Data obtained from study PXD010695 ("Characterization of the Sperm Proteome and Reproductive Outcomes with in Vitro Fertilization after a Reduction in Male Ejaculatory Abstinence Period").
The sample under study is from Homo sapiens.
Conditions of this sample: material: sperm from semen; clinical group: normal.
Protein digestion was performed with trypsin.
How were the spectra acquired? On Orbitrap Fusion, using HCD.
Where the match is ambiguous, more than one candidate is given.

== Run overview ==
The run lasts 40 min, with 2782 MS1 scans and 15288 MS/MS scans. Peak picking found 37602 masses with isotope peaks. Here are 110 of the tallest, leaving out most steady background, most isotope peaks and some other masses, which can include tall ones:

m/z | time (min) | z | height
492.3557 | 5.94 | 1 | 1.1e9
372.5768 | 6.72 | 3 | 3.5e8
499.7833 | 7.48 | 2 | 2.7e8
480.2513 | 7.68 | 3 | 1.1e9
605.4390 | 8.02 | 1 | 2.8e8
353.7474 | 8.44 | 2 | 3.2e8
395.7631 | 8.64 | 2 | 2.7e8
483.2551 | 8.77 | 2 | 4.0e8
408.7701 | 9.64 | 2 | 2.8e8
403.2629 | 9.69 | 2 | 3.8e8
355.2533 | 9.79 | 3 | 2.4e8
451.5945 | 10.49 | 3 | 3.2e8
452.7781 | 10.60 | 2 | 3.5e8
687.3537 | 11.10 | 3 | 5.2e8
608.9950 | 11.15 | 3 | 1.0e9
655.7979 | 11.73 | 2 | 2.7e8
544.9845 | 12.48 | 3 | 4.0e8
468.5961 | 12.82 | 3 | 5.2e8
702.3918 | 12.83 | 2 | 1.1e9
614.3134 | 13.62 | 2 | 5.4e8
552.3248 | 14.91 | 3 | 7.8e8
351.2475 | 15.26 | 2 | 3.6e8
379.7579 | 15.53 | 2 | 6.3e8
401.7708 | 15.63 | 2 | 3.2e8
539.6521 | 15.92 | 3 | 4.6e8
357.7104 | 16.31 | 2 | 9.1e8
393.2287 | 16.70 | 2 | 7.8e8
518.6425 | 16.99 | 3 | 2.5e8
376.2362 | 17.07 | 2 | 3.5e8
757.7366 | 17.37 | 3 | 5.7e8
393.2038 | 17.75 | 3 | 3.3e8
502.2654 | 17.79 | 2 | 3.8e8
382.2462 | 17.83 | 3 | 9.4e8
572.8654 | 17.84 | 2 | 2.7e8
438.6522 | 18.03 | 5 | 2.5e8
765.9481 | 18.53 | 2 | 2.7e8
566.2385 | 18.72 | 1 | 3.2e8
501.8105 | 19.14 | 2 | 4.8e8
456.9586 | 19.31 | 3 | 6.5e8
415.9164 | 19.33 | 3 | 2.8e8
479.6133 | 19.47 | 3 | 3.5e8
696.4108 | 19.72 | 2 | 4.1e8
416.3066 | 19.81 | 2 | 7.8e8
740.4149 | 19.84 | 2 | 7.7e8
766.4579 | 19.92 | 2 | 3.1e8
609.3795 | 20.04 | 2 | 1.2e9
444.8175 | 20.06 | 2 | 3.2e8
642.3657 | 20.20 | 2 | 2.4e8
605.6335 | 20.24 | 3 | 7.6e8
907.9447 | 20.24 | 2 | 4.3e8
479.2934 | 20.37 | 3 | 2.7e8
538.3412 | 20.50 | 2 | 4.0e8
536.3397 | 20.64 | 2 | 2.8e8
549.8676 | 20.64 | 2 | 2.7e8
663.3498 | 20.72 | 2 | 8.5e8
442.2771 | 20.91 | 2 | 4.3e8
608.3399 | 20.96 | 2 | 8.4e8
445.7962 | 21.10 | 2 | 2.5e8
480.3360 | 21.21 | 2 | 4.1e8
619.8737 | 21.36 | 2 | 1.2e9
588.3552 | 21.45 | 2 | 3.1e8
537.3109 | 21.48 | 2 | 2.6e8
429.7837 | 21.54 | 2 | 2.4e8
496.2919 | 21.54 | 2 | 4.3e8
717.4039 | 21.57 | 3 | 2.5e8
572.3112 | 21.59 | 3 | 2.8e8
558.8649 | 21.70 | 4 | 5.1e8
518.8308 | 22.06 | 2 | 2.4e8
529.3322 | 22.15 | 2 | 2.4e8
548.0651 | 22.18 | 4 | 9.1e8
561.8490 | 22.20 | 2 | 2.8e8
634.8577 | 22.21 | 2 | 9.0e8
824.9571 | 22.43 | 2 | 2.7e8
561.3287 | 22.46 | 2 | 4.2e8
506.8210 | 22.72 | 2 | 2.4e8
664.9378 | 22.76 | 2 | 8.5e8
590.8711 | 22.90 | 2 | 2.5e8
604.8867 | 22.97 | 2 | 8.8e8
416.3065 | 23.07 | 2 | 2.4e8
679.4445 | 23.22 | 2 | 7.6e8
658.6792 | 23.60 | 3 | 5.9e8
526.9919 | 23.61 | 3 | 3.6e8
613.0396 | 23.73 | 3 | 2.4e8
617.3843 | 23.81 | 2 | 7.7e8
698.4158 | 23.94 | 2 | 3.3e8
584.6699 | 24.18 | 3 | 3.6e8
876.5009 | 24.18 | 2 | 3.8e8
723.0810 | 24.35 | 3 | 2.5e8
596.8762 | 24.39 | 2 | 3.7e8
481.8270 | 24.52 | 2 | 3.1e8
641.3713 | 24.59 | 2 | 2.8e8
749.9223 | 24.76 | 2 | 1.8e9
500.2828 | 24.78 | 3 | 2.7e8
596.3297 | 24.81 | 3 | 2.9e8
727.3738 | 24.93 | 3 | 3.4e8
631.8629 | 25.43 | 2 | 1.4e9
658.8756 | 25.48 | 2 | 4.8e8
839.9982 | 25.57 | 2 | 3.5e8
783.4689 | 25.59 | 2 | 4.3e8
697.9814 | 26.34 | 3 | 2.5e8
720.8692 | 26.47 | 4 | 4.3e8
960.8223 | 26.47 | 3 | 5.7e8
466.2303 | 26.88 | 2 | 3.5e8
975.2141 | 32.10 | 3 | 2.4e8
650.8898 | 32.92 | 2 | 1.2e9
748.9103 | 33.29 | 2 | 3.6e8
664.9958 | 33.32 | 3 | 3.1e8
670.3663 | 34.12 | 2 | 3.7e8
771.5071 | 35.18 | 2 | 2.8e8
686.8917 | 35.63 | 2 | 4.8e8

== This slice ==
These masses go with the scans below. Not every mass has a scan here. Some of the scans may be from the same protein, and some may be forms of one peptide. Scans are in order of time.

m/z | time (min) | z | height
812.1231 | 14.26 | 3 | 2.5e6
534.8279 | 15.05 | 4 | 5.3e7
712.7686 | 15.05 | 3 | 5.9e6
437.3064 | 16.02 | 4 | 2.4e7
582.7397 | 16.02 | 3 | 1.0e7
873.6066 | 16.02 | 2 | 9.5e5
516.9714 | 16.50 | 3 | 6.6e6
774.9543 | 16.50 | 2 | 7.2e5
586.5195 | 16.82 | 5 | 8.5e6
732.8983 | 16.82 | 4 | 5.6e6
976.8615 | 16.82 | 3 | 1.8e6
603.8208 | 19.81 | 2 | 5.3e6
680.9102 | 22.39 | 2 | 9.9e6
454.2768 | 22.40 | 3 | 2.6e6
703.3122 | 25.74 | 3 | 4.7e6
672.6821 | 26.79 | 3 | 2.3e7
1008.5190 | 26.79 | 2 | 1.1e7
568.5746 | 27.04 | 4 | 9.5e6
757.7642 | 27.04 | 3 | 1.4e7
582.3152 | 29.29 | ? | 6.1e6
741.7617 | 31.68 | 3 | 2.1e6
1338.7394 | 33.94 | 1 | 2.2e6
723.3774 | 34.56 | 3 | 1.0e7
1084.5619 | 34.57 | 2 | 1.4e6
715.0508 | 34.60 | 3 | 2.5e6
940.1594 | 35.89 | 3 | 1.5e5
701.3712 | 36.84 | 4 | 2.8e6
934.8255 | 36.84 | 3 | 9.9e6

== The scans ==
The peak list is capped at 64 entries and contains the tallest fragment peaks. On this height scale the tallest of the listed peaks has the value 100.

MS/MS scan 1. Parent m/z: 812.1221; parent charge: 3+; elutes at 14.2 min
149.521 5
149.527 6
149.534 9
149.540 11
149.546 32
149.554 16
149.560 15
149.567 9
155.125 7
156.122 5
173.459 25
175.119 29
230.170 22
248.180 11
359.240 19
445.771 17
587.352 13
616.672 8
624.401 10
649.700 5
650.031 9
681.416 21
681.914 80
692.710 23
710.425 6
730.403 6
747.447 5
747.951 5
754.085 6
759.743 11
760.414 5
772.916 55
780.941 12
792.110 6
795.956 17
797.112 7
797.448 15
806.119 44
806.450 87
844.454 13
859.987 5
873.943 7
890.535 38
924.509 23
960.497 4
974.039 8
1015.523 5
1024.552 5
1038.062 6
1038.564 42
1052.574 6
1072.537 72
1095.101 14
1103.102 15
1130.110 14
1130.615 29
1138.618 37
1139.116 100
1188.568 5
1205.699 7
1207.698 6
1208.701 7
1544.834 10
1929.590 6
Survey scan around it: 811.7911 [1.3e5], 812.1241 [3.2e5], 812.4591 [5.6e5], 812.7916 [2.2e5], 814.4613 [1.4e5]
Best candidate: no reliable match

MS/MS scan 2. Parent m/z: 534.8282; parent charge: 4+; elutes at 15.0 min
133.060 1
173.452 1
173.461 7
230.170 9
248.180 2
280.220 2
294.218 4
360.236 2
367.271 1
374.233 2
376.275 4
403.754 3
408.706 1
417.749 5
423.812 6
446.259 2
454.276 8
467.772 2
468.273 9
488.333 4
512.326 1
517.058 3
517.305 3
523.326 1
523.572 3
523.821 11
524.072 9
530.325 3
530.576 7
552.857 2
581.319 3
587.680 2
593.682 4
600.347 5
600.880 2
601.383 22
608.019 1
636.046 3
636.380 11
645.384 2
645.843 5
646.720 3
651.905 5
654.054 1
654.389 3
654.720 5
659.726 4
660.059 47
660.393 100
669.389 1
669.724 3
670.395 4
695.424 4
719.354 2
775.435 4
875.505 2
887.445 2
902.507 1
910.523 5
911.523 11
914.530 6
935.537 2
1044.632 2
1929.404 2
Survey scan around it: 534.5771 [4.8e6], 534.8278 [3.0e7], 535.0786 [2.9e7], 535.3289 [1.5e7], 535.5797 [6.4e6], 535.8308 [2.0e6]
Best candidate: (+229.16)-K(+229.16)C(+57.02)STPEEIK(+229.16)K(+229.16)
Match confidence: 0.99
Protein: Destrin (DSTN, P60981)
Annotated peaks: {"601.383": "y6++", "468.273": "b4++", "230.170": "cleaved tag", "530.576": "p-NH3++++", "423.812": "y3++", "645.843": "b7++", "417.749": "b3++", "651.905": "y7++", "488.333": "y4++", "376.275": "y1", "294.218": "b1++", "695.424": "y8++", "775.435": "y9++", "530.325": "p-H2O++++", "581.319": "b6++", "374.233": "b2++", "935.537": "b4", "552.857": "y5++", "587.680": "b9+++", "367.271": "y2++"}

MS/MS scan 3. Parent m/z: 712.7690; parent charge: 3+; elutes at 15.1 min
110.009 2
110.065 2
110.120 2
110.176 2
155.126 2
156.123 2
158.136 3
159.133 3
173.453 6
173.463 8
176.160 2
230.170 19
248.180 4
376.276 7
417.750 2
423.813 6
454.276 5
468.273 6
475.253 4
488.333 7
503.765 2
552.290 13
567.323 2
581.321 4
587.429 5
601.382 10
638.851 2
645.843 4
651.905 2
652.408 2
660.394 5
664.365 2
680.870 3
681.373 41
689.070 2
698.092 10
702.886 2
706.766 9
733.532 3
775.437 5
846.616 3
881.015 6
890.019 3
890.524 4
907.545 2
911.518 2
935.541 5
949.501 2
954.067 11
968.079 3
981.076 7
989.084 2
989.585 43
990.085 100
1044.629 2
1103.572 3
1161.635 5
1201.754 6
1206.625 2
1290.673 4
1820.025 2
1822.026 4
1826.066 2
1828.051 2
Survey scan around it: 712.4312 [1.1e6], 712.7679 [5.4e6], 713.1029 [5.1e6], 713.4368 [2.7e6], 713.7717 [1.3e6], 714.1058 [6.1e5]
The same neutral mass as scan 2, at another charge and at about the same time. The peaks in common include scan 2's b6++, b7++, y1, y3++, y4++, y6++, y7++ and y9++.
Best candidate: (+229.16)-K(+229.16)C(+57.02)STPEEIK(+229.16)K(+229.16)
Match confidence: 0.99
Protein: Destrin (DSTN, P60981)
Annotated peaks: {"230.170": "cleaved tag", "601.382": "y6++", "706.766": "p-H2O+++", "376.276": "y1", "488.333": "y4++", "468.273": "b4++", "423.813": "y3++", "1201.754": "y6", "881.015": "b9++", "775.437": "y9++", "1161.635": "b6", "935.541": "b4", "587.429": "b1", "581.321": "b6++", "1290.673": "b7", "645.843": "b7++", "733.532": "y2", "846.616": "y3", "907.545": "a4", "652.408": "y7++ 13C", "417.750": "b3++", "651.905": "y7++"}

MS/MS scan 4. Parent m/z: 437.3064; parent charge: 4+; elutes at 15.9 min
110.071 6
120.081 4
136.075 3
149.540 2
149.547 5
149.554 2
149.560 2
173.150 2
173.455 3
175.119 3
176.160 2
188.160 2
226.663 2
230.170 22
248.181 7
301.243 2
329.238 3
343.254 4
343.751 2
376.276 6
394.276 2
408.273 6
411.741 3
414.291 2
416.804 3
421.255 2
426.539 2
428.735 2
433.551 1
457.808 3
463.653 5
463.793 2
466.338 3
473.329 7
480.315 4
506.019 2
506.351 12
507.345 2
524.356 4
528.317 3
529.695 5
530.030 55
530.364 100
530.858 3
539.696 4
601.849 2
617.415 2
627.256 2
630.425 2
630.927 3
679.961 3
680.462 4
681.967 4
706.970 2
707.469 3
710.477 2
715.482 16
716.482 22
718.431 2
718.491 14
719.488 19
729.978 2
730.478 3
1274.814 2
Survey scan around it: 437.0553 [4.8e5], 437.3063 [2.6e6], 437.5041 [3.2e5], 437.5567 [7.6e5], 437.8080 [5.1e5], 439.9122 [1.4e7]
Best candidate: (+229.16)-VK(+229.16)EVVK(+229.16)K(+229.16)
Match confidence: 0.90
Protein: Heat shock protein HSP 90-beta (HSP90AB1, P08238) (or a close relative)
Annotated peaks: {"230.170": "cleaved tag", "473.329": "y6+++", "376.276": "y1", "408.273": "b3++", "416.804": "y3++", "466.338": "y4++", "457.808": "b4++", "329.238": "b1", "530.858": "y5++", "507.345": "b5++", "301.243": "a1", "343.751": "b2++"}

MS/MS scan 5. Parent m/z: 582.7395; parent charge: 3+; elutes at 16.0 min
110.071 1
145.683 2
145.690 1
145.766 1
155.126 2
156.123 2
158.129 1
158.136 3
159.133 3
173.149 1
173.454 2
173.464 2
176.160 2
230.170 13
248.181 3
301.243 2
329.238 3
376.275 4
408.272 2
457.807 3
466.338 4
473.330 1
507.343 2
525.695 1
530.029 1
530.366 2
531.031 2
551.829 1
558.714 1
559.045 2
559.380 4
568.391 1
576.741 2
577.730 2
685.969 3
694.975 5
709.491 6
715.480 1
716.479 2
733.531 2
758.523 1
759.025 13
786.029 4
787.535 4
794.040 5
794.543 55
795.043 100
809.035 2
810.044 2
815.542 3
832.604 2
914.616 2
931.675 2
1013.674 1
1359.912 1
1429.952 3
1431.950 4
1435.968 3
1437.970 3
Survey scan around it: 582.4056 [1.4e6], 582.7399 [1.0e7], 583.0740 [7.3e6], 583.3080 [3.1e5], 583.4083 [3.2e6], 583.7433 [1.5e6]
The same neutral mass as scan 4, in a different charge state and at about the same time. Shared peaks include scan 4's b1, b3++, b4++, b5++, y1, y4++ and y6+++.
Best candidate: (+229.16)-VK(+229.16)EVVK(+229.16)K(+229.16)
Match confidence: 0.90
Protein: Heat shock protein HSP 90-beta (HSP90AB1, P08238) (or a close relative)
Annotated peaks: {"230.170": "cleaved tag", "709.491": "y6++", "787.535": "a3", "466.338": "y4++", "376.275": "y1", "685.969": "b6++", "815.542": "b3", "329.238": "b1", "457.807": "b4++", "733.531": "y2", "576.741": "p-H2O+++", "408.272": "b3++", "507.343": "b5++", "832.604": "y3", "931.675": "y4", "914.616": "b4", "301.243": "a1", "1013.674": "b5", "473.330": "y6+++"}

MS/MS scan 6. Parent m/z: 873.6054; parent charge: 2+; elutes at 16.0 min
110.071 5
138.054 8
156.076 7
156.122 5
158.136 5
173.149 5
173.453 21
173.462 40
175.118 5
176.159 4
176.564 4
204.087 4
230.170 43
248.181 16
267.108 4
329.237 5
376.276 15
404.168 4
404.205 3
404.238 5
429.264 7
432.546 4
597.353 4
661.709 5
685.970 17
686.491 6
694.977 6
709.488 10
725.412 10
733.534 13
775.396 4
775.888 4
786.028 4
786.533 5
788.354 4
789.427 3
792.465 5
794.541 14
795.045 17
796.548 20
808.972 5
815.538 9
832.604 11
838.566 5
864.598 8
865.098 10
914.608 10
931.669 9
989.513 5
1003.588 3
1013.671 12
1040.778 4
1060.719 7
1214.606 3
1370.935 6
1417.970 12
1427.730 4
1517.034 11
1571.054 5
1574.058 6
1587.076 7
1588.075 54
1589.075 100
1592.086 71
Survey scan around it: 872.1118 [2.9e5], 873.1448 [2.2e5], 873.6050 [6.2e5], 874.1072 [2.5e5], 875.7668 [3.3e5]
Same neutral mass as scan 5, at another charge and at about the same time. Shared peaks include scan 5's b4, b5, b6++, y1, y2, y3, y4 and y6++.
Best candidate: (+229.16)-VK(+229.16)EVVK(+229.16)K(+229.16)
Match confidence: 0.99
Protein: Heat shock protein HSP 90-beta (HSP90AB1, P08238) (or a close relative)
Annotated peaks: {"230.170": "cleaved tag", "685.970": "b6++", "376.276": "y1", "733.534": "y2", "1013.671": "b5", "1417.970": "y6", "832.604": "y3", "914.608": "b4", "709.488": "y6++", "865.098": "p-NH3++", "931.669": "y4", "815.538": "b3", "864.598": "p-H2O++", "1060.719": "y5", "686.491": "b2", "1370.935": "b6", "329.237": "b1"}

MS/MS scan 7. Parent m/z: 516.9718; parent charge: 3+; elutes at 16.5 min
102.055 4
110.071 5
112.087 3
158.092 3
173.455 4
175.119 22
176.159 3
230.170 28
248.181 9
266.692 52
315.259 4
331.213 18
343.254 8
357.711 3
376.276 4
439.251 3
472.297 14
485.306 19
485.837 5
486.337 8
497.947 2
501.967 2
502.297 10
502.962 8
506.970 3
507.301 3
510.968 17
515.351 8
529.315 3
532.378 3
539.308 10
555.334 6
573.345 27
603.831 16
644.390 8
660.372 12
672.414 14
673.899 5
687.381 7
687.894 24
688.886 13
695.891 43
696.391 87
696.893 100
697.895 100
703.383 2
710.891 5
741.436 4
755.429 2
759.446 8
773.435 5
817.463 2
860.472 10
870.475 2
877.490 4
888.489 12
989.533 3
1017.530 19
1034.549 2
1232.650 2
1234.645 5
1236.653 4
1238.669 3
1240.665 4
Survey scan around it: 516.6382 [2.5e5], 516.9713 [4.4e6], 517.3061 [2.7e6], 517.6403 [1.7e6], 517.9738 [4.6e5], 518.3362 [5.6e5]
Best candidate: (+229.16)-LETVSEEK(+229.16)R
Match confidence: 0.99
Protein: 2-oxoglutarate and iron-dependent oxygenase domain-containing protein 2 (OGFOD2, Q6N063)
Annotated peaks: {"266.692": "y2++", "230.170": "cleaved tag", "573.345": "b3", "687.894": "b8++", "175.119": "y1", "1017.530": "b7", "331.213": "y3++", "510.968": "p-H2O+++", "603.831": "y8++", "472.297": "b2", "672.414": "b4", "888.489": "b6", "539.308": "y7++", "860.472": "y5-NH3", "515.351": "y2-NH3", "644.390": "y3-NH3", "759.446": "b5", "343.254": "b1", "555.334": "b3-H2O", "773.435": "y4-NH3", "315.259": "a1", "877.490": "y5", "741.436": "b5-H2O", "102.055": "imm E", "439.251": "y5++", "532.378": "y2", "112.087": "imm R-NH3", "158.092": "y1-NH3", "989.533": "a7", "703.383": "internal SEEK(+229.16)", "870.475": "b6-H2O"}

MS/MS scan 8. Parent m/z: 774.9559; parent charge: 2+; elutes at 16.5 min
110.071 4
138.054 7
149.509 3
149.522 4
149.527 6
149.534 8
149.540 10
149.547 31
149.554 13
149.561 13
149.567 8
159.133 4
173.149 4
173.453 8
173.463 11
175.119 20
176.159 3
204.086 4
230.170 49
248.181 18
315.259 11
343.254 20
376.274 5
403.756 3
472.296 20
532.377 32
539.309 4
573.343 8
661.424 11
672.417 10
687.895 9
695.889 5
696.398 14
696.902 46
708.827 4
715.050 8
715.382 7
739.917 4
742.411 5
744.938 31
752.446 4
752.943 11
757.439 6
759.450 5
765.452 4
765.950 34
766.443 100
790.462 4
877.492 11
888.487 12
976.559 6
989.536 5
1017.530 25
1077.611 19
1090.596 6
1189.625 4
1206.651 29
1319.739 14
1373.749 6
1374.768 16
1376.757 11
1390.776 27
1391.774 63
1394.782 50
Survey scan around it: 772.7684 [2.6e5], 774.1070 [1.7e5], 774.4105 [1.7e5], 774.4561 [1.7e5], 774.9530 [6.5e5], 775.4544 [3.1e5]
Same neutral mass as scan 7, at another charge and at about the same time. Shared peaks include scan 7's b5, b6, b7, b8++, y1, y2, y5 and y7++.
Best candidate: (+229.16)-LETVSEEK(+229.16)R
Match confidence: 0.99
Protein: 2-oxoglutarate and iron-dependent oxygenase domain-containing protein 2 (OGFOD2, Q6N063)
Annotated peaks: {"766.443": "p-NH3++", "230.170": "cleaved tag", "765.950": "p-H2O++", "532.377": "y2", "1206.651": "y8", "1017.530": "b7", "343.254": "b1", "175.119": "y1", "472.296": "b2", "1077.611": "y7", "888.487": "b6", "877.492": "y5", "315.259": "a1", "661.424": "y3", "672.417": "b4", "687.895": "b8++", "573.343": "b3", "976.559": "y6", "989.536": "a7", "759.450": "b5", "539.309": "y7++", "1189.625": "y8-NH3", "790.462": "y4"}

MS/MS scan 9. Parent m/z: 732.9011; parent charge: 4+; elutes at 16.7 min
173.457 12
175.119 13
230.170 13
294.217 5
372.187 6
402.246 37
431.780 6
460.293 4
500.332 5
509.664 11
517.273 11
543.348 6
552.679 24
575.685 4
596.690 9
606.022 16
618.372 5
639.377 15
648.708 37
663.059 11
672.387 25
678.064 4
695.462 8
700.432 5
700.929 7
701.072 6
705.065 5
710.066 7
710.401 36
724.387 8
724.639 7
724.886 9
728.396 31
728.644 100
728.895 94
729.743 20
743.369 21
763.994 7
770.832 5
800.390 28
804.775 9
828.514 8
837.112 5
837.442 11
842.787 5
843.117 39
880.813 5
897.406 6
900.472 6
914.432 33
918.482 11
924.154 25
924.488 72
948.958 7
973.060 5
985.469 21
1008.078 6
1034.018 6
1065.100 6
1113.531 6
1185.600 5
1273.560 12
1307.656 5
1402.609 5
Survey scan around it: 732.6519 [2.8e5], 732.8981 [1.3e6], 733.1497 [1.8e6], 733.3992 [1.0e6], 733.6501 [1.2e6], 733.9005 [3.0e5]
Best candidate: (+229.16)-K(+229.16)FQGIK(+229.16)HEC(+57.02)QANGPEDLNR
Match confidence: 0.99
Protein: Destrin (DSTN, P60981)
Annotated peaks: {"728.644": "p-NH3++++", "728.895": "p-NH3++++ 13C", "843.117": "b16+++", "402.246": "y3", "648.708": "b10+++", "710.401": "b12+++", "914.432": "y8", "728.396": "p-H2O++++", "800.390": "y7", "672.387": "b11+++", "552.679": "b8+++", "985.469": "y9", "743.369": "y6", "606.022": "b9+++", "230.170": "cleaved tag", "175.119": "y1", "1273.560": "y11", "509.664": "b7+++", "517.273": "y4", "804.775": "b15+++", "695.462": "b6++", "828.514": "b8++", "763.994": "b7++", "948.958": "y14++", "1065.100": "b12++", "1113.531": "y10", "1034.018": "y16++", "431.780": "b3++", "372.187": "y6++", "1008.078": "b11++", "897.406": "y8-NH3", "1402.609": "y12", "294.217": "b1++", "880.813": "b17+++", "460.293": "b4++"}

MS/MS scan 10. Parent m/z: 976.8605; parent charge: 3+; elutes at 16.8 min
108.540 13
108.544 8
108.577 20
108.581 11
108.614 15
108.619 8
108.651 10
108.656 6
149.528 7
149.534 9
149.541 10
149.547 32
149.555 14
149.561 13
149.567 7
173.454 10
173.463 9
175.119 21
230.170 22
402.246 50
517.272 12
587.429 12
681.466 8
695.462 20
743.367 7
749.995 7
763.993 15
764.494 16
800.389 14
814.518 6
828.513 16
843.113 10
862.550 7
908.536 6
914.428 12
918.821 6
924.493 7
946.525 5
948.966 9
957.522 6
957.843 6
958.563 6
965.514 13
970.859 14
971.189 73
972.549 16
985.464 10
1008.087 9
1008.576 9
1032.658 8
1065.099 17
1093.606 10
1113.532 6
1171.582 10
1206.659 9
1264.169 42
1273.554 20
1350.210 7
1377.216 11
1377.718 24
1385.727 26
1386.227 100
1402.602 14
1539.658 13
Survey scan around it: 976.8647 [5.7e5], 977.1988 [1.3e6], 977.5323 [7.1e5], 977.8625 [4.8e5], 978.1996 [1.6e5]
The same neutral mass as scan 9, at another charge and at about the same time. Recurring here: that scan's y6, y7, y8, y9, y10, y11, y12 and y14++.
Best candidate: (+229.16)-K(+229.16)FQGIK(+229.16)HEC(+57.02)QANGPEDLNR
Match confidence: 0.99
Protein: Destrin (DSTN, P60981)
Annotated peaks: {"971.189": "p-NH3+++", "402.246": "y3", "1264.169": "b16++", "1377.718": "b18++", "230.170": "cleaved tag", "175.119": "y1", "695.462": "b6++", "1273.554": "y11", "1065.099": "b12++", "828.513": "b8++", "764.494": "b7++ 13C", "972.549": "b10++", "763.993": "b7++", "800.389": "y7", "1402.602": "y12", "970.859": "p-H2O+++", "1539.658": "y13", "517.272": "y4", "587.429": "b1", "914.428": "y8", "1093.606": "b13++", "1171.582": "y18++", "985.464": "y9", "1008.087": "b11++", "948.966": "y14++", "1206.659": "b15++", "1032.658": "b5", "862.550": "b3", "743.367": "y6", "1113.532": "y10", "908.536": "b9++"}

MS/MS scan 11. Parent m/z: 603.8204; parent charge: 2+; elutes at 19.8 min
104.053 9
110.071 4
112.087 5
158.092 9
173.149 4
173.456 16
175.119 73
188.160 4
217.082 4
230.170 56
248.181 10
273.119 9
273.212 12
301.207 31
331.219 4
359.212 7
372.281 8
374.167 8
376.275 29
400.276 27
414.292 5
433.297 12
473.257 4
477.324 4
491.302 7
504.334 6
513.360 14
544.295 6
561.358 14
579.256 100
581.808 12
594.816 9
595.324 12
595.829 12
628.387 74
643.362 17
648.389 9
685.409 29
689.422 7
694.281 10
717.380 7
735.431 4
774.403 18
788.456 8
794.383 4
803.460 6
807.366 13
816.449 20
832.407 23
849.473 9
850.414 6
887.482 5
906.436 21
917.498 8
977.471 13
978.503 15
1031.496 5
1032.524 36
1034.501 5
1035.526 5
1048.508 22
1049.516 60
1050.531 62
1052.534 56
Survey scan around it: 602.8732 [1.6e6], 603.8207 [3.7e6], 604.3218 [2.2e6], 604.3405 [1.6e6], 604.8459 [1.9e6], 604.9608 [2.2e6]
Best candidate: (+229.16)-AVIDGMTDR
Match confidence: 0.99
Protein: Tetratricopeptide repeat protein 27 (TTC27, Q6P3X3)
Annotated peaks: {"579.256": "y5", "628.387": "b4", "175.119": "y1", "230.170": "cleaved tag", "1032.524": "b8", "301.207": "b1", "685.409": "b5", "400.276": "b2", "906.436": "y8", "816.449": "b6", "513.360": "b3", "807.366": "y7", "273.212": "a1", "595.829": "p-H2O++ 13C2", "595.324": "p-H2O++ 13C", "694.281": "y6", "158.092": "y1-NH3", "594.816": "p-H2O++", "104.053": "imm M", "273.119": "y2-NH3", "788.456": "a6", "917.498": "b7", "374.167": "y3-NH3", "372.281": "a2", "112.087": "imm R-NH3", "217.082": "internal TD"}

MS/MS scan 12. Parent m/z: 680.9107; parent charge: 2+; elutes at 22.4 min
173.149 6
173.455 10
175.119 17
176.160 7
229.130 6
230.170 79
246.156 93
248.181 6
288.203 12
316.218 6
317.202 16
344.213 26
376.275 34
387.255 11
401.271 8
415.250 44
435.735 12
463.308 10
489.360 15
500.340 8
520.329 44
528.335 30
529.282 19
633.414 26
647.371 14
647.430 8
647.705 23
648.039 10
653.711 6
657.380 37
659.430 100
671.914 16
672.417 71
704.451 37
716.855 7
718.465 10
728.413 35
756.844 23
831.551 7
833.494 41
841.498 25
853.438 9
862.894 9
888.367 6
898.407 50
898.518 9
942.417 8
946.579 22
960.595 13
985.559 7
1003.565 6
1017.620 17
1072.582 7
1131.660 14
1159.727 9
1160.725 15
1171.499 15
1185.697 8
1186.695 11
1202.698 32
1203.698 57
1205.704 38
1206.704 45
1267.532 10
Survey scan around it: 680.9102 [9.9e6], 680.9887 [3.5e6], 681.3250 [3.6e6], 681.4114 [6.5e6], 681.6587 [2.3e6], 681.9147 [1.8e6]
Best candidate: (+229.16)-NAIEALGSK(+229.16)
Match confidence: 0.99
Protein: Protein FAM3B (FAM3B, P58499)
Annotated peaks: {"230.170": "cleaved tag", "415.250": "b2", "520.329": "y3", "833.494": "y6", "704.451": "y5", "657.380": "b4", "728.413": "b5", "376.275": "y1", "528.335": "b3", "633.414": "y4", "344.213": "b1", "841.498": "b6", "946.579": "y7", "1017.620": "y8", "671.914": "p-H2O++", "387.255": "a2", "463.308": "y2", "898.518": "b7", "500.340": "a3", "985.559": "b8", "316.218": "a1"}

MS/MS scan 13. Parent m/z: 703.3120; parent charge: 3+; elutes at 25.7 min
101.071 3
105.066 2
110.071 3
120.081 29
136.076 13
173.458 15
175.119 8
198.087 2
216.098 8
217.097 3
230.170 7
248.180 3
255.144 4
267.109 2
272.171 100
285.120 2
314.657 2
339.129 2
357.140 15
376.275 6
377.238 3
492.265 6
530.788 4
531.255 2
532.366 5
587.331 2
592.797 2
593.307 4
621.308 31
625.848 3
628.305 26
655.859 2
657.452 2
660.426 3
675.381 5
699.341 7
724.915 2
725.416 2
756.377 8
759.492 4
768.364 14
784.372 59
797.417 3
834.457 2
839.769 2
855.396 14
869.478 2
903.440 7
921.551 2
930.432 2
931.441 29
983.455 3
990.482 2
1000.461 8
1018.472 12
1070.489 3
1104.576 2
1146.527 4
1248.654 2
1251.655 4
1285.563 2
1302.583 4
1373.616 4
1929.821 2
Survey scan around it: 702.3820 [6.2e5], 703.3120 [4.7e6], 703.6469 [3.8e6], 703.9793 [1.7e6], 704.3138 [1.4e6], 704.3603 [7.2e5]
Best candidate: unknown

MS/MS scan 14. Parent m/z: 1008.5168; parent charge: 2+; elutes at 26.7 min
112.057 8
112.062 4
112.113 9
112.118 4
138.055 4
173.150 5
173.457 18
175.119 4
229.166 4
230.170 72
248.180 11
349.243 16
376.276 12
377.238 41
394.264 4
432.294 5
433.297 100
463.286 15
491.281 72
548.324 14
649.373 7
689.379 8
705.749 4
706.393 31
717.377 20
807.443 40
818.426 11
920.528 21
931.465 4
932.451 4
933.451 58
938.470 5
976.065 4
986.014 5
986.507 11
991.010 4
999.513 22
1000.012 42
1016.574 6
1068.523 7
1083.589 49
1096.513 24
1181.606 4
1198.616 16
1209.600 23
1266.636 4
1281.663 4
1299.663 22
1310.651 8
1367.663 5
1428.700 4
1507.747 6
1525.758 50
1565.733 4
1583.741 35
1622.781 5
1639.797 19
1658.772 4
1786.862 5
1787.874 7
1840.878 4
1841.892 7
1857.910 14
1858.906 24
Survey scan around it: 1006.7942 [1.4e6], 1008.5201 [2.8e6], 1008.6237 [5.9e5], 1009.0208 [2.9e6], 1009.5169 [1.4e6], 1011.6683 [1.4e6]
Best candidate: (+229.16)-FNPETDYLTGTDGK(+229.16)
Match confidence: 0.99
Protein: Aconitate hydratase, mitochondrial (ACO2, Q99798)
Annotated peaks: {"433.297": "y2", "491.281": "b2", "230.170": "cleaved tag", "933.451": "b6", "1525.758": "y12", "1083.589": "y8", "1000.012": "p-NH3++", "377.238": "b1", "807.443": "y6", "1583.741": "b12", "706.393": "y5", "1096.513": "b7", "1209.600": "b8", "999.513": "p-H2O++", "1299.663": "y10", "920.528": "y7", "717.377": "b4", "1639.797": "y13", "349.243": "a1", "1198.616": "y9", "463.286": "a2", "548.324": "y3", "376.276": "y1", "818.426": "b5", "1310.651": "b9", "689.379": "a4", "1068.523": "a7", "649.373": "y4", "1507.747": "y12-H2O", "1367.663": "b10", "1181.606": "a8", "1281.663": "y10-H2O", "1428.700": "y11", "1565.733": "b12-H2O"}

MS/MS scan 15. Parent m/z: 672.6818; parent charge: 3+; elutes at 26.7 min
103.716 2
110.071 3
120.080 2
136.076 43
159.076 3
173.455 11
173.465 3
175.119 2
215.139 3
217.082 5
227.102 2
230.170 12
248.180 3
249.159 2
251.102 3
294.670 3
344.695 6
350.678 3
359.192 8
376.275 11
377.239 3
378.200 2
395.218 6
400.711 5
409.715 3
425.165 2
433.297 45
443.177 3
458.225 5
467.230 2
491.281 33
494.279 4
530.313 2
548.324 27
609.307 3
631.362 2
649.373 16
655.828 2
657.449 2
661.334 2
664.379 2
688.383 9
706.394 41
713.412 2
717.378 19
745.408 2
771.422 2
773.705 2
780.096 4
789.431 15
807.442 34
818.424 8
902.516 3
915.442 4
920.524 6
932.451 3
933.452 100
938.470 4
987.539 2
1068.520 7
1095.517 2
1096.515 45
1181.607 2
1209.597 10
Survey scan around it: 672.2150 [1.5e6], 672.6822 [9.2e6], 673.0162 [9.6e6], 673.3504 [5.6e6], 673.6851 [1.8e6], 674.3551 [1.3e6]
Same neutral mass as scan 14, in a different charge state and at about the same time. Recurring here: that scan's b8, y1, y2, y3, y4, y5, y6 and y7.
Best candidate: (+229.16)-FNPETDYLTGTDGK(+229.16)
Match confidence: 0.99
Protein: Aconitate hydratase, mitochondrial (ACO2, Q99798)
Annotated peaks: {"933.452": "b6", "1096.515": "b7", "433.297": "y2", "136.076": "imm Y", "706.394": "y5", "807.442": "y6", "491.281": "b2", "548.324": "y3", "717.378": "b4", "649.373": "y4", "789.431": "y6-H2O", "230.170": "cleaved tag", "376.275": "y1", "1209.597": "b8", "688.383": "y5-H2O", "818.424": "b5", "1068.520": "a7", "920.524": "y7", "395.218": "y6-H2O++", "344.695": "y5-H2O++", "217.082": "internal TD", "915.442": "b6-H2O", "443.177": "internal PETD", "902.516": "y7-H2O", "159.076": "internal TG", "377.239": "b1", "215.139": "internal LT", "1181.607": "a8", "120.080": "imm F", "378.200": "internal YLT", "227.102": "internal PE", "631.362": "y4-H2O", "530.313": "y3-H2O"}

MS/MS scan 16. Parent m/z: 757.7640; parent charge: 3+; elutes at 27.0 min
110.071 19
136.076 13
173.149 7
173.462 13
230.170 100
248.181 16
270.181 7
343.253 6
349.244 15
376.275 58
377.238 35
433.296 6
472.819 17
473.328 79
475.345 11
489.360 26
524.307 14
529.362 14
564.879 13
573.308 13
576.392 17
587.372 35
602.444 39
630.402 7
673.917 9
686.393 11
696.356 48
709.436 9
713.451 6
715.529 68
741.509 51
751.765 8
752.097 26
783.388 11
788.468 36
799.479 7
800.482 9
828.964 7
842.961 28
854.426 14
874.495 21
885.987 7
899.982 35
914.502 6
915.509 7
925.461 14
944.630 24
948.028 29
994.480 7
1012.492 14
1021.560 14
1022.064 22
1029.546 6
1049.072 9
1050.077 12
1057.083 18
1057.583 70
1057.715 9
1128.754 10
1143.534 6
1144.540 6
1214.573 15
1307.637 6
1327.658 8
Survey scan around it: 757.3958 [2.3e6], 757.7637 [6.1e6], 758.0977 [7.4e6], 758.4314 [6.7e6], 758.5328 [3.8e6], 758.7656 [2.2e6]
Best candidate: (+229.16)-FFGDSAASMAIK(+229.16)NPK(+229.16)
Match confidence: 0.99
Protein: Hypoxia up-regulated protein 1 (HYOU1, Q9Y4L1)
Annotated peaks: {"230.170": "cleaved tag", "473.328": "y2", "376.275": "y1", "696.356": "b4", "788.468": "y11++", "587.372": "y3", "899.982": "b13++", "377.238": "b1", "948.028": "y14++", "842.961": "b12++", "944.630": "y4", "874.495": "y13++", "472.819": "y4++", "1214.573": "b10", "349.244": "a1", "854.426": "b6", "524.307": "b2", "925.461": "b7", "529.362": "y5++", "1012.492": "b8", "564.879": "y6++", "783.388": "b5", "1128.754": "y6", "709.436": "y9++", "673.917": "y8++", "1057.715": "y5", "751.765": "p-H2O+++", "1327.658": "b11", "630.402": "y7++", "994.480": "b8-H2O", "1144.540": "b9 13C", "1143.534": "b9"}

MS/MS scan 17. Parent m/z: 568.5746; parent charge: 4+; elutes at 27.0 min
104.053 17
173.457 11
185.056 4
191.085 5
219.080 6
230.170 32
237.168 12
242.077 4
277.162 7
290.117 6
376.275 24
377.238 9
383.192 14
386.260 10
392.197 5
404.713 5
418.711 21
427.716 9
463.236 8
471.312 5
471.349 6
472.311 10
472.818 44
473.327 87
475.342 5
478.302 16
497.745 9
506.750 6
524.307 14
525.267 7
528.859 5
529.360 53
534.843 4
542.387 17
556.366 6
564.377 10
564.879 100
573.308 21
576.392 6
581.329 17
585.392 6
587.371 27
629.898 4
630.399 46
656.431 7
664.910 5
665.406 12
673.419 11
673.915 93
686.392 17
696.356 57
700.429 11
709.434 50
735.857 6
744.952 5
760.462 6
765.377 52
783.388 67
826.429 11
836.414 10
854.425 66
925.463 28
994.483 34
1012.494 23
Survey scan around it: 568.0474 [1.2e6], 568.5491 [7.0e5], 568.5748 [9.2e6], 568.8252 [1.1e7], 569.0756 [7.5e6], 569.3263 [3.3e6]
The same neutral mass as scan 16, in a different charge state and at about the same time. Recurring here: that scan's y2, y3, y4++, y5++, y6++, y7++, y8++ and y9++.
Best candidate: (+229.16)-FFGDSAASMAIK(+229.16)NPK(+229.16)
Match confidence: 0.99
Protein: Hypoxia up-regulated protein 1 (HYOU1, Q9Y4L1)
Annotated peaks: {"564.879": "y6++", "673.915": "y8++", "473.327": "y2", "783.388": "b5", "854.425": "b6", "696.356": "b4", "529.360": "y5++", "765.377": "b5-H2O", "709.434": "y9++", "630.399": "y7++", "472.818": "y4++", "994.483": "b8-H2O", "230.170": "cleaved tag", "925.463": "b7", "587.371": "y3", "376.275": "y1", "1012.494": "b8", "104.053": "imm M", "542.387": "internal AIK(+229.16)", "581.329": "b3", "524.307": "b2", "237.168": "y2++", "665.406": "y8-NH3++", "826.429": "a6", "700.429": "y9-H2O++", "836.414": "b6-H2O", "472.311": "internal K(+229.16)N", "377.238": "b1", "656.431": "internal AIK(+229.16)N", "471.349": "internal IK(+229.16)", "556.366": "y6-NH3++", "219.080": "internal SM", "585.392": "internal IK(+229.16)N", "290.117": "internal ASM", "664.910": "y8-H2O++", "744.952": "y10++", "191.085": "internal SM-CO"}

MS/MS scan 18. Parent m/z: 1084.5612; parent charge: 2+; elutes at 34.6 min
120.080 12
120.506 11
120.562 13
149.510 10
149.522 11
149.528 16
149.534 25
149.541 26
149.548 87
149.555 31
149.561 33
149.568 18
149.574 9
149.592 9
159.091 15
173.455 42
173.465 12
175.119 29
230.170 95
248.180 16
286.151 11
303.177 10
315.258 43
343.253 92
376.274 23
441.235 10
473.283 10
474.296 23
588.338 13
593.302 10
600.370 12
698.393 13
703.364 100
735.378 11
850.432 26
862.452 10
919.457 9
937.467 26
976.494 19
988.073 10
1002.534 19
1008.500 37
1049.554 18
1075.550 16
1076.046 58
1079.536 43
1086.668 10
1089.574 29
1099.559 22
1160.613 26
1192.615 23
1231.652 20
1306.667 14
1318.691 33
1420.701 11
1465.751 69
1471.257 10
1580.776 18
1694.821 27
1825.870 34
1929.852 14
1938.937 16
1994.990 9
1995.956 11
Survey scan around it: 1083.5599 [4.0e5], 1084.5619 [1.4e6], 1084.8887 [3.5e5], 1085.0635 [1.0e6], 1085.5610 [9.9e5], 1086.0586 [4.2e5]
Best candidate: (+229.16)-LMNDFSAALNNFQAVQR
Match confidence: 0.99
Protein: Syntaxin-12 (STX12, Q86Y82)
Annotated peaks: {"703.364": "b4", "230.170": "cleaved tag", "343.253": "b1", "1465.751": "y13", "1076.046": "p-NH3++", "315.258": "a1", "1079.536": "b8", "1008.500": "b7", "1825.870": "y16", "1318.691": "y12", "175.119": "y1", "1089.574": "y9", "1694.821": "y15", "1160.613": "y10", "937.467": "b6", "850.432": "b5", "1192.615": "b9", "474.296": "b2", "1231.652": "y11", "976.494": "y8", "1580.776": "y14", "1075.550": "p-H2O++", "1306.667": "b10", "588.338": "b3", "120.080": "imm F", "1420.701": "b11", "286.151": "y2-NH3", "862.452": "y7", "473.283": "y4", "303.177": "y2", "919.457": "b6-H2O"}

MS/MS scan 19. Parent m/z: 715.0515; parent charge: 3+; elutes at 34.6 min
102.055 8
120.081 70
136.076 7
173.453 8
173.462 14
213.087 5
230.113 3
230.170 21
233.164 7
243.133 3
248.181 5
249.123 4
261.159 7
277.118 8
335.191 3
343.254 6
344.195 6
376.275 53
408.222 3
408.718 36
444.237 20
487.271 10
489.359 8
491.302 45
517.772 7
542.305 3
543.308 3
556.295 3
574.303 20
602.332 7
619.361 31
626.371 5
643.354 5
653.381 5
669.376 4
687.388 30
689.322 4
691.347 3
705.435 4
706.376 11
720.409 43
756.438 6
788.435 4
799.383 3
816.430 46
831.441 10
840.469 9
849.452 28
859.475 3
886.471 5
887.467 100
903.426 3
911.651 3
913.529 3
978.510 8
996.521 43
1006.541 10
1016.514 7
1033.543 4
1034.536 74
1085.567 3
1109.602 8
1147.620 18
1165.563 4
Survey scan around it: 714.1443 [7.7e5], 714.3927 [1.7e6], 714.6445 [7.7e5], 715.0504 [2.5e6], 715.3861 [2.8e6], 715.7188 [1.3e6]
Best candidate: (+229.16)-AAN(+0.98)SLEAFIFETQDK(+229.16)
Match confidence: 0.95
Protein: Hypoxia up-regulated protein 1 (HYOU1, Q9Y4L1)
Annotated peaks: {"887.467": "b7", "1034.536": "b8", "120.081": "imm F", "376.275": "y1", "816.430": "b6", "491.302": "y2", "720.409": "y4", "996.521": "y6", "619.361": "y3", "687.388": "b5", "849.452": "y5", "230.170": "cleaved tag", "574.303": "b4", "1147.620": "b9", "487.271": "b3", "831.441": "y5-H2O", "1006.541": "a8", "1109.602": "y7", "277.118": "internal FE", "102.055": "imm E", "978.510": "y6-H2O", "233.164": "internal FI-CO", "602.332": "y3-NH3", "261.159": "internal FI", "249.123": "internal FE-CO", "669.376": "b5-H2O", "788.435": "a6", "243.133": "internal LE", "556.295": "b4-H2O", "859.475": "a7", "230.113": "internal TQ"}

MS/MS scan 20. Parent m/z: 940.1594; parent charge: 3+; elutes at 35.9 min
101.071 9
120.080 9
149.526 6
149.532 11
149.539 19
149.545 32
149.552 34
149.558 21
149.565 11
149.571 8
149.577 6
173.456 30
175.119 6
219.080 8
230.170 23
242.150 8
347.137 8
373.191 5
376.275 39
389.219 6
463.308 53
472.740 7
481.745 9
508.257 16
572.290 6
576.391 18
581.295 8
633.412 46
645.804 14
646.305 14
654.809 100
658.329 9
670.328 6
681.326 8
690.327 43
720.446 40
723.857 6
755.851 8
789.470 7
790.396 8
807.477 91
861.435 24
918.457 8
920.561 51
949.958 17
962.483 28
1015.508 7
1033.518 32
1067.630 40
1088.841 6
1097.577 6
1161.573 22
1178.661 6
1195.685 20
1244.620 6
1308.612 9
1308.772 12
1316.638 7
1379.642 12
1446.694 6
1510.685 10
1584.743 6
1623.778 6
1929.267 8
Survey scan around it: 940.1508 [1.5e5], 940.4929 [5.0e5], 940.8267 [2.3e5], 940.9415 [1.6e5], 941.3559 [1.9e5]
Best candidate: (+229.16)-VAM(+15.99)QDATAQM(+15.99)AMLQFISSGLSK(+229.16)
Match confidence: 0.99
Protein: Aconitate hydratase, mitochondrial (ACO2, Q99798)
Annotated peaks: {"807.477": "y6", "463.308": "y2", "920.561": "y7", "633.412": "y4", "1067.630": "y8", "720.446": "y5", "376.275": "y1", "1033.518": "b8", "962.483": "b7", "861.435": "b6", "230.170": "cleaved tag", "1161.573": "b9", "1195.685": "y9", "576.391": "y3", "1308.772": "y10", "1379.642": "b11", "1510.685": "b12", "101.071": "imm Q", "120.080": "imm F", "1308.612": "b10", "242.150": "internal LQ", "790.396": "b5", "219.080": "internal AM(+15.99)", "347.137": "internal AM(+15.99)Q", "789.470": "y6-H2O", "1015.508": "b8-H2O", "1244.620": "b10-CH4SO", "1446.694": "b12-CH4SO", "1623.778": "b13", "1097.577": "b9-CH4SO", "1178.661": "y9-NH3", "389.219": "internal LQF", "373.191": "internal MLQ"}

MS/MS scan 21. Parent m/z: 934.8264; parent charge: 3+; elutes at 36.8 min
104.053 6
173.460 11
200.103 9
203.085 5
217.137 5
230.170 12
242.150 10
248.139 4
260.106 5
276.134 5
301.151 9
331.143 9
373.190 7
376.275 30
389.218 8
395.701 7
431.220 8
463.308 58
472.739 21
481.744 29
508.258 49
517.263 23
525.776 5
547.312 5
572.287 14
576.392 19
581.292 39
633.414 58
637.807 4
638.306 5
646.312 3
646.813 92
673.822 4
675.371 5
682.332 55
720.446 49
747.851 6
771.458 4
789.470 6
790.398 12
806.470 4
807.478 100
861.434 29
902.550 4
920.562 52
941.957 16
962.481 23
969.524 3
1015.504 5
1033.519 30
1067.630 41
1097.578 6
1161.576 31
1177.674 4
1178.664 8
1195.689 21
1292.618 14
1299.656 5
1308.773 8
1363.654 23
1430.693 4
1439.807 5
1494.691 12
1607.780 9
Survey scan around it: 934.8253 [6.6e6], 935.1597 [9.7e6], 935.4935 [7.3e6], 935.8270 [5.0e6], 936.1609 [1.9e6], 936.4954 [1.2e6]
Relative to scan 20, the neutral mass is about 16.00 Da lighter. Shared peaks include that scan's y3, y4, y5, y6, y7, y8, y9 and y10. Moved by the same mass: scan 20's b10 to 1292.618, b11 to 1363.654, b12 to 1494.691, b13 to 1607.780.
Best candidate: (+229.16)-VAM(+15.99)QDATAQMAMLQFISSGLSK(+229.16)
Match confidence: 0.99
Protein: Aconitate hydratase, mitochondrial (ACO2, Q99798)
Annotated peaks: {"807.478": "y6", "463.308": "y2", "633.414": "y4", "920.562": "y7", "720.446": "y5", "1067.630": "y8", "1161.576": "b9", "376.275": "y1", "1033.519": "b8", "861.434": "b6", "962.481": "b7", "1363.654": "b11", "1195.689": "y9", "576.392": "y3", "1292.618": "b10", "230.170": "cleaved tag", "790.398": "b5", "1494.691": "b12", "242.150": "internal LQ", "331.143": "internal AQM", "1607.780": "b13", "301.151": "internal TAQ", "200.103": "internal AQ", "1308.773": "y10", "389.218": "internal LQF", "1178.664": "y9-NH3", "373.190": "internal MLQ", "104.053": "imm M", "789.470": "y6-H2O", "1097.578": "b9-CH4SO", "1299.656": "b11-CH4SO", "203.085": "internal MA", "547.312": "b3", "276.134": "internal QF", "1439.807": "y11", "675.371": "b4", "260.106": "internal QM", "1015.504": "b8-H2O", "1177.674": "y9-H2O", "1430.693": "b12-CH4SO", "902.550": "y7-H2O", "248.139": "internal QF-CO", "969.524": "b8-CH4SO"}

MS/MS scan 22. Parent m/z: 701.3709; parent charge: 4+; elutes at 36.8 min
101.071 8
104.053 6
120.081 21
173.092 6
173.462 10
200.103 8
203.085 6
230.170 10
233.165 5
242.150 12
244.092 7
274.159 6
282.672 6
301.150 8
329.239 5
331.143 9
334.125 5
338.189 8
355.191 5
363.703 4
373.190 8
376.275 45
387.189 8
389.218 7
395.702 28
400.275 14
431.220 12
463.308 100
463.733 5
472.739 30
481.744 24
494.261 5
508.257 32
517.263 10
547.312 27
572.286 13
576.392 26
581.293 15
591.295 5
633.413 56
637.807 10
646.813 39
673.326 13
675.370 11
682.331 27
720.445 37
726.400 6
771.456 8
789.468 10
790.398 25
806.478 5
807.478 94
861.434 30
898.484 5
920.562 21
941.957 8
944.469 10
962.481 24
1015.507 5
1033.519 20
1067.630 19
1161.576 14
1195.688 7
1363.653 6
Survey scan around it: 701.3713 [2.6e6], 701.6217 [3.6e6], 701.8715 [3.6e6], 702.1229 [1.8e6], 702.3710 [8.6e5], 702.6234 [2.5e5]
The same neutral mass as scan 21, in a different charge state and at about the same time. Recurring here: that scan's y2, y3, y4, y5, y6, y7, y8 and y9.
Best candidate: (+229.16)-VAM(+15.99)QDATAQMAMLQFISSGLSK(+229.16)
Match confidence: 0.99
Protein: Aconitate hydratase, mitochondrial (ACO2, Q99798)
Annotated peaks: {"463.308": "y2", "807.478": "y6", "633.413": "y4", "376.275": "y1", "720.445": "y5", "861.434": "b6", "547.312": "b3", "576.392": "y3", "790.398": "b5", "962.481": "b7", "120.081": "imm F", "920.562": "y7", "1033.519": "b8", "1067.630": "y8", "1161.576": "b9", "400.275": "b2", "242.150": "internal LQ", "675.370": "b4", "789.468": "y6-H2O", "944.469": "b7-H2O", "230.170": "cleaved tag", "331.143": "internal AQM", "200.103": "internal AQ", "373.190": "internal MLQ", "101.071": "imm Q", "301.150": "internal TAQ", "244.092": "internal QD", "389.218": "internal LQF", "1195.688": "y9", "726.400": "b5-CH4SO", "203.085": "internal MA", "104.053": "imm M", "1363.653": "b11", "173.092": "internal AT", "334.125": "internal MAM", "898.484": "b7-CH4SO", "329.239": "b1", "1015.507": "b8-H2O"}

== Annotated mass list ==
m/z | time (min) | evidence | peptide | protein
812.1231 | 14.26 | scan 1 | unknown | -
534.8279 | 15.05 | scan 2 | (+229.16)-K(+229.16)C(+57.02)STPEEIK(+229.16)K(+229.16) | DSTN
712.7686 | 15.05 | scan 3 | (+229.16)-K(+229.16)C(+57.02)STPEEIK(+229.16)K(+229.16) | DSTN
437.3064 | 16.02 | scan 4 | (+229.16)-VK(+229.16)EVVK(+229.16)K(+229.16) | HSP90AB1 (or a close relative)
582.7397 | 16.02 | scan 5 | (+229.16)-VK(+229.16)EVVK(+229.16)K(+229.16) | HSP90AB1 (or a close relative)
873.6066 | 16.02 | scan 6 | (+229.16)-VK(+229.16)EVVK(+229.16)K(+229.16) | HSP90AB1 (or a close relative)
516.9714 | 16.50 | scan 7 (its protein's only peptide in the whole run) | (+229.16)-LETVSEEK(+229.16)R | OGFOD2 (rests on one peptide)
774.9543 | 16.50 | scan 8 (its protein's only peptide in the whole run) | (+229.16)-LETVSEEK(+229.16)R | OGFOD2 (rests on one peptide)
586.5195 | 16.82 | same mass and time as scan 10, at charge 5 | (+229.16)-K(+229.16)FQGIK(+229.16)HEC(+57.02)QANGPEDLNR | DSTN
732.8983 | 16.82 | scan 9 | (+229.16)-K(+229.16)FQGIK(+229.16)HEC(+57.02)QANGPEDLNR | DSTN
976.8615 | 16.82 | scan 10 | (+229.16)-K(+229.16)FQGIK(+229.16)HEC(+57.02)QANGPEDLNR | DSTN
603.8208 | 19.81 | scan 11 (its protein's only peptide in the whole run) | (+229.16)-AVIDGMTDR | TTC27 (rests on one peptide)
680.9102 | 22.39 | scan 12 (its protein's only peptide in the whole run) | (+229.16)-NAIEALGSK(+229.16) | FAM3B (rests on one peptide)
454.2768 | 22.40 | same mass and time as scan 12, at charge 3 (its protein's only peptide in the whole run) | (+229.16)-NAIEALGSK(+229.16) | FAM3B (rests on one peptide)
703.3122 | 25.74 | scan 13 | unknown | -
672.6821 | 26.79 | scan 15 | (+229.16)-FNPETDYLTGTDGK(+229.16) | ACO2
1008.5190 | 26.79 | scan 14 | (+229.16)-FNPETDYLTGTDGK(+229.16) | ACO2
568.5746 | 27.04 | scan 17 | (+229.16)-FFGDSAASMAIK(+229.16)NPK(+229.16) | HYOU1
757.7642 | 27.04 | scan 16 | (+229.16)-FFGDSAASMAIK(+229.16)NPK(+229.16) | HYOU1
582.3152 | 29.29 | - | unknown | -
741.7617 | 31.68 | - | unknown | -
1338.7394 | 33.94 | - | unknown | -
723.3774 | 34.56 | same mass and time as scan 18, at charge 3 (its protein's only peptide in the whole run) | (+229.16)-LMNDFSAALNNFQAVQR | STX12 (rests on one peptide)
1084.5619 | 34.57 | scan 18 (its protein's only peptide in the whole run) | (+229.16)-LMNDFSAALNNFQAVQR | STX12 (rests on one peptide)
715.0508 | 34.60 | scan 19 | (+229.16)-AAN(+0.98)SLEAFIFETQDK(+229.16) | HYOU1
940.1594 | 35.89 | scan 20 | (+229.16)-VAM(+15.99)QDATAQM(+15.99)AMLQFISSGLSK(+229.16) | ACO2
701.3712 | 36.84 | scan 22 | (+229.16)-VAM(+15.99)QDATAQMAMLQFISSGLSK(+229.16) | ACO2
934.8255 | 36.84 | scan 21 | (+229.16)-VAM(+15.99)QDATAQMAMLQFISSGLSK(+229.16) | ACO2

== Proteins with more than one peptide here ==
- Scans 2, 3, 9 and 10: 2 peptides of Destrin (DSTN, P60981). These scans cover residues 22-31 and 127-145 of its 165 residues.
- Scans 14, 15, 20, 21 and 22: 2 peptides of Aconitate hydratase, mitochondrial (ACO2, Q99798). These scans cover residues 96-117 and 507-520 of its 780 residues.
- Scans 16, 17 and 19: 2 peptides of Hypoxia up-regulated protein 1 (HYOU1, Q9Y4L1). These scans cover residues 80-94 and 739-753 of its 999 residues.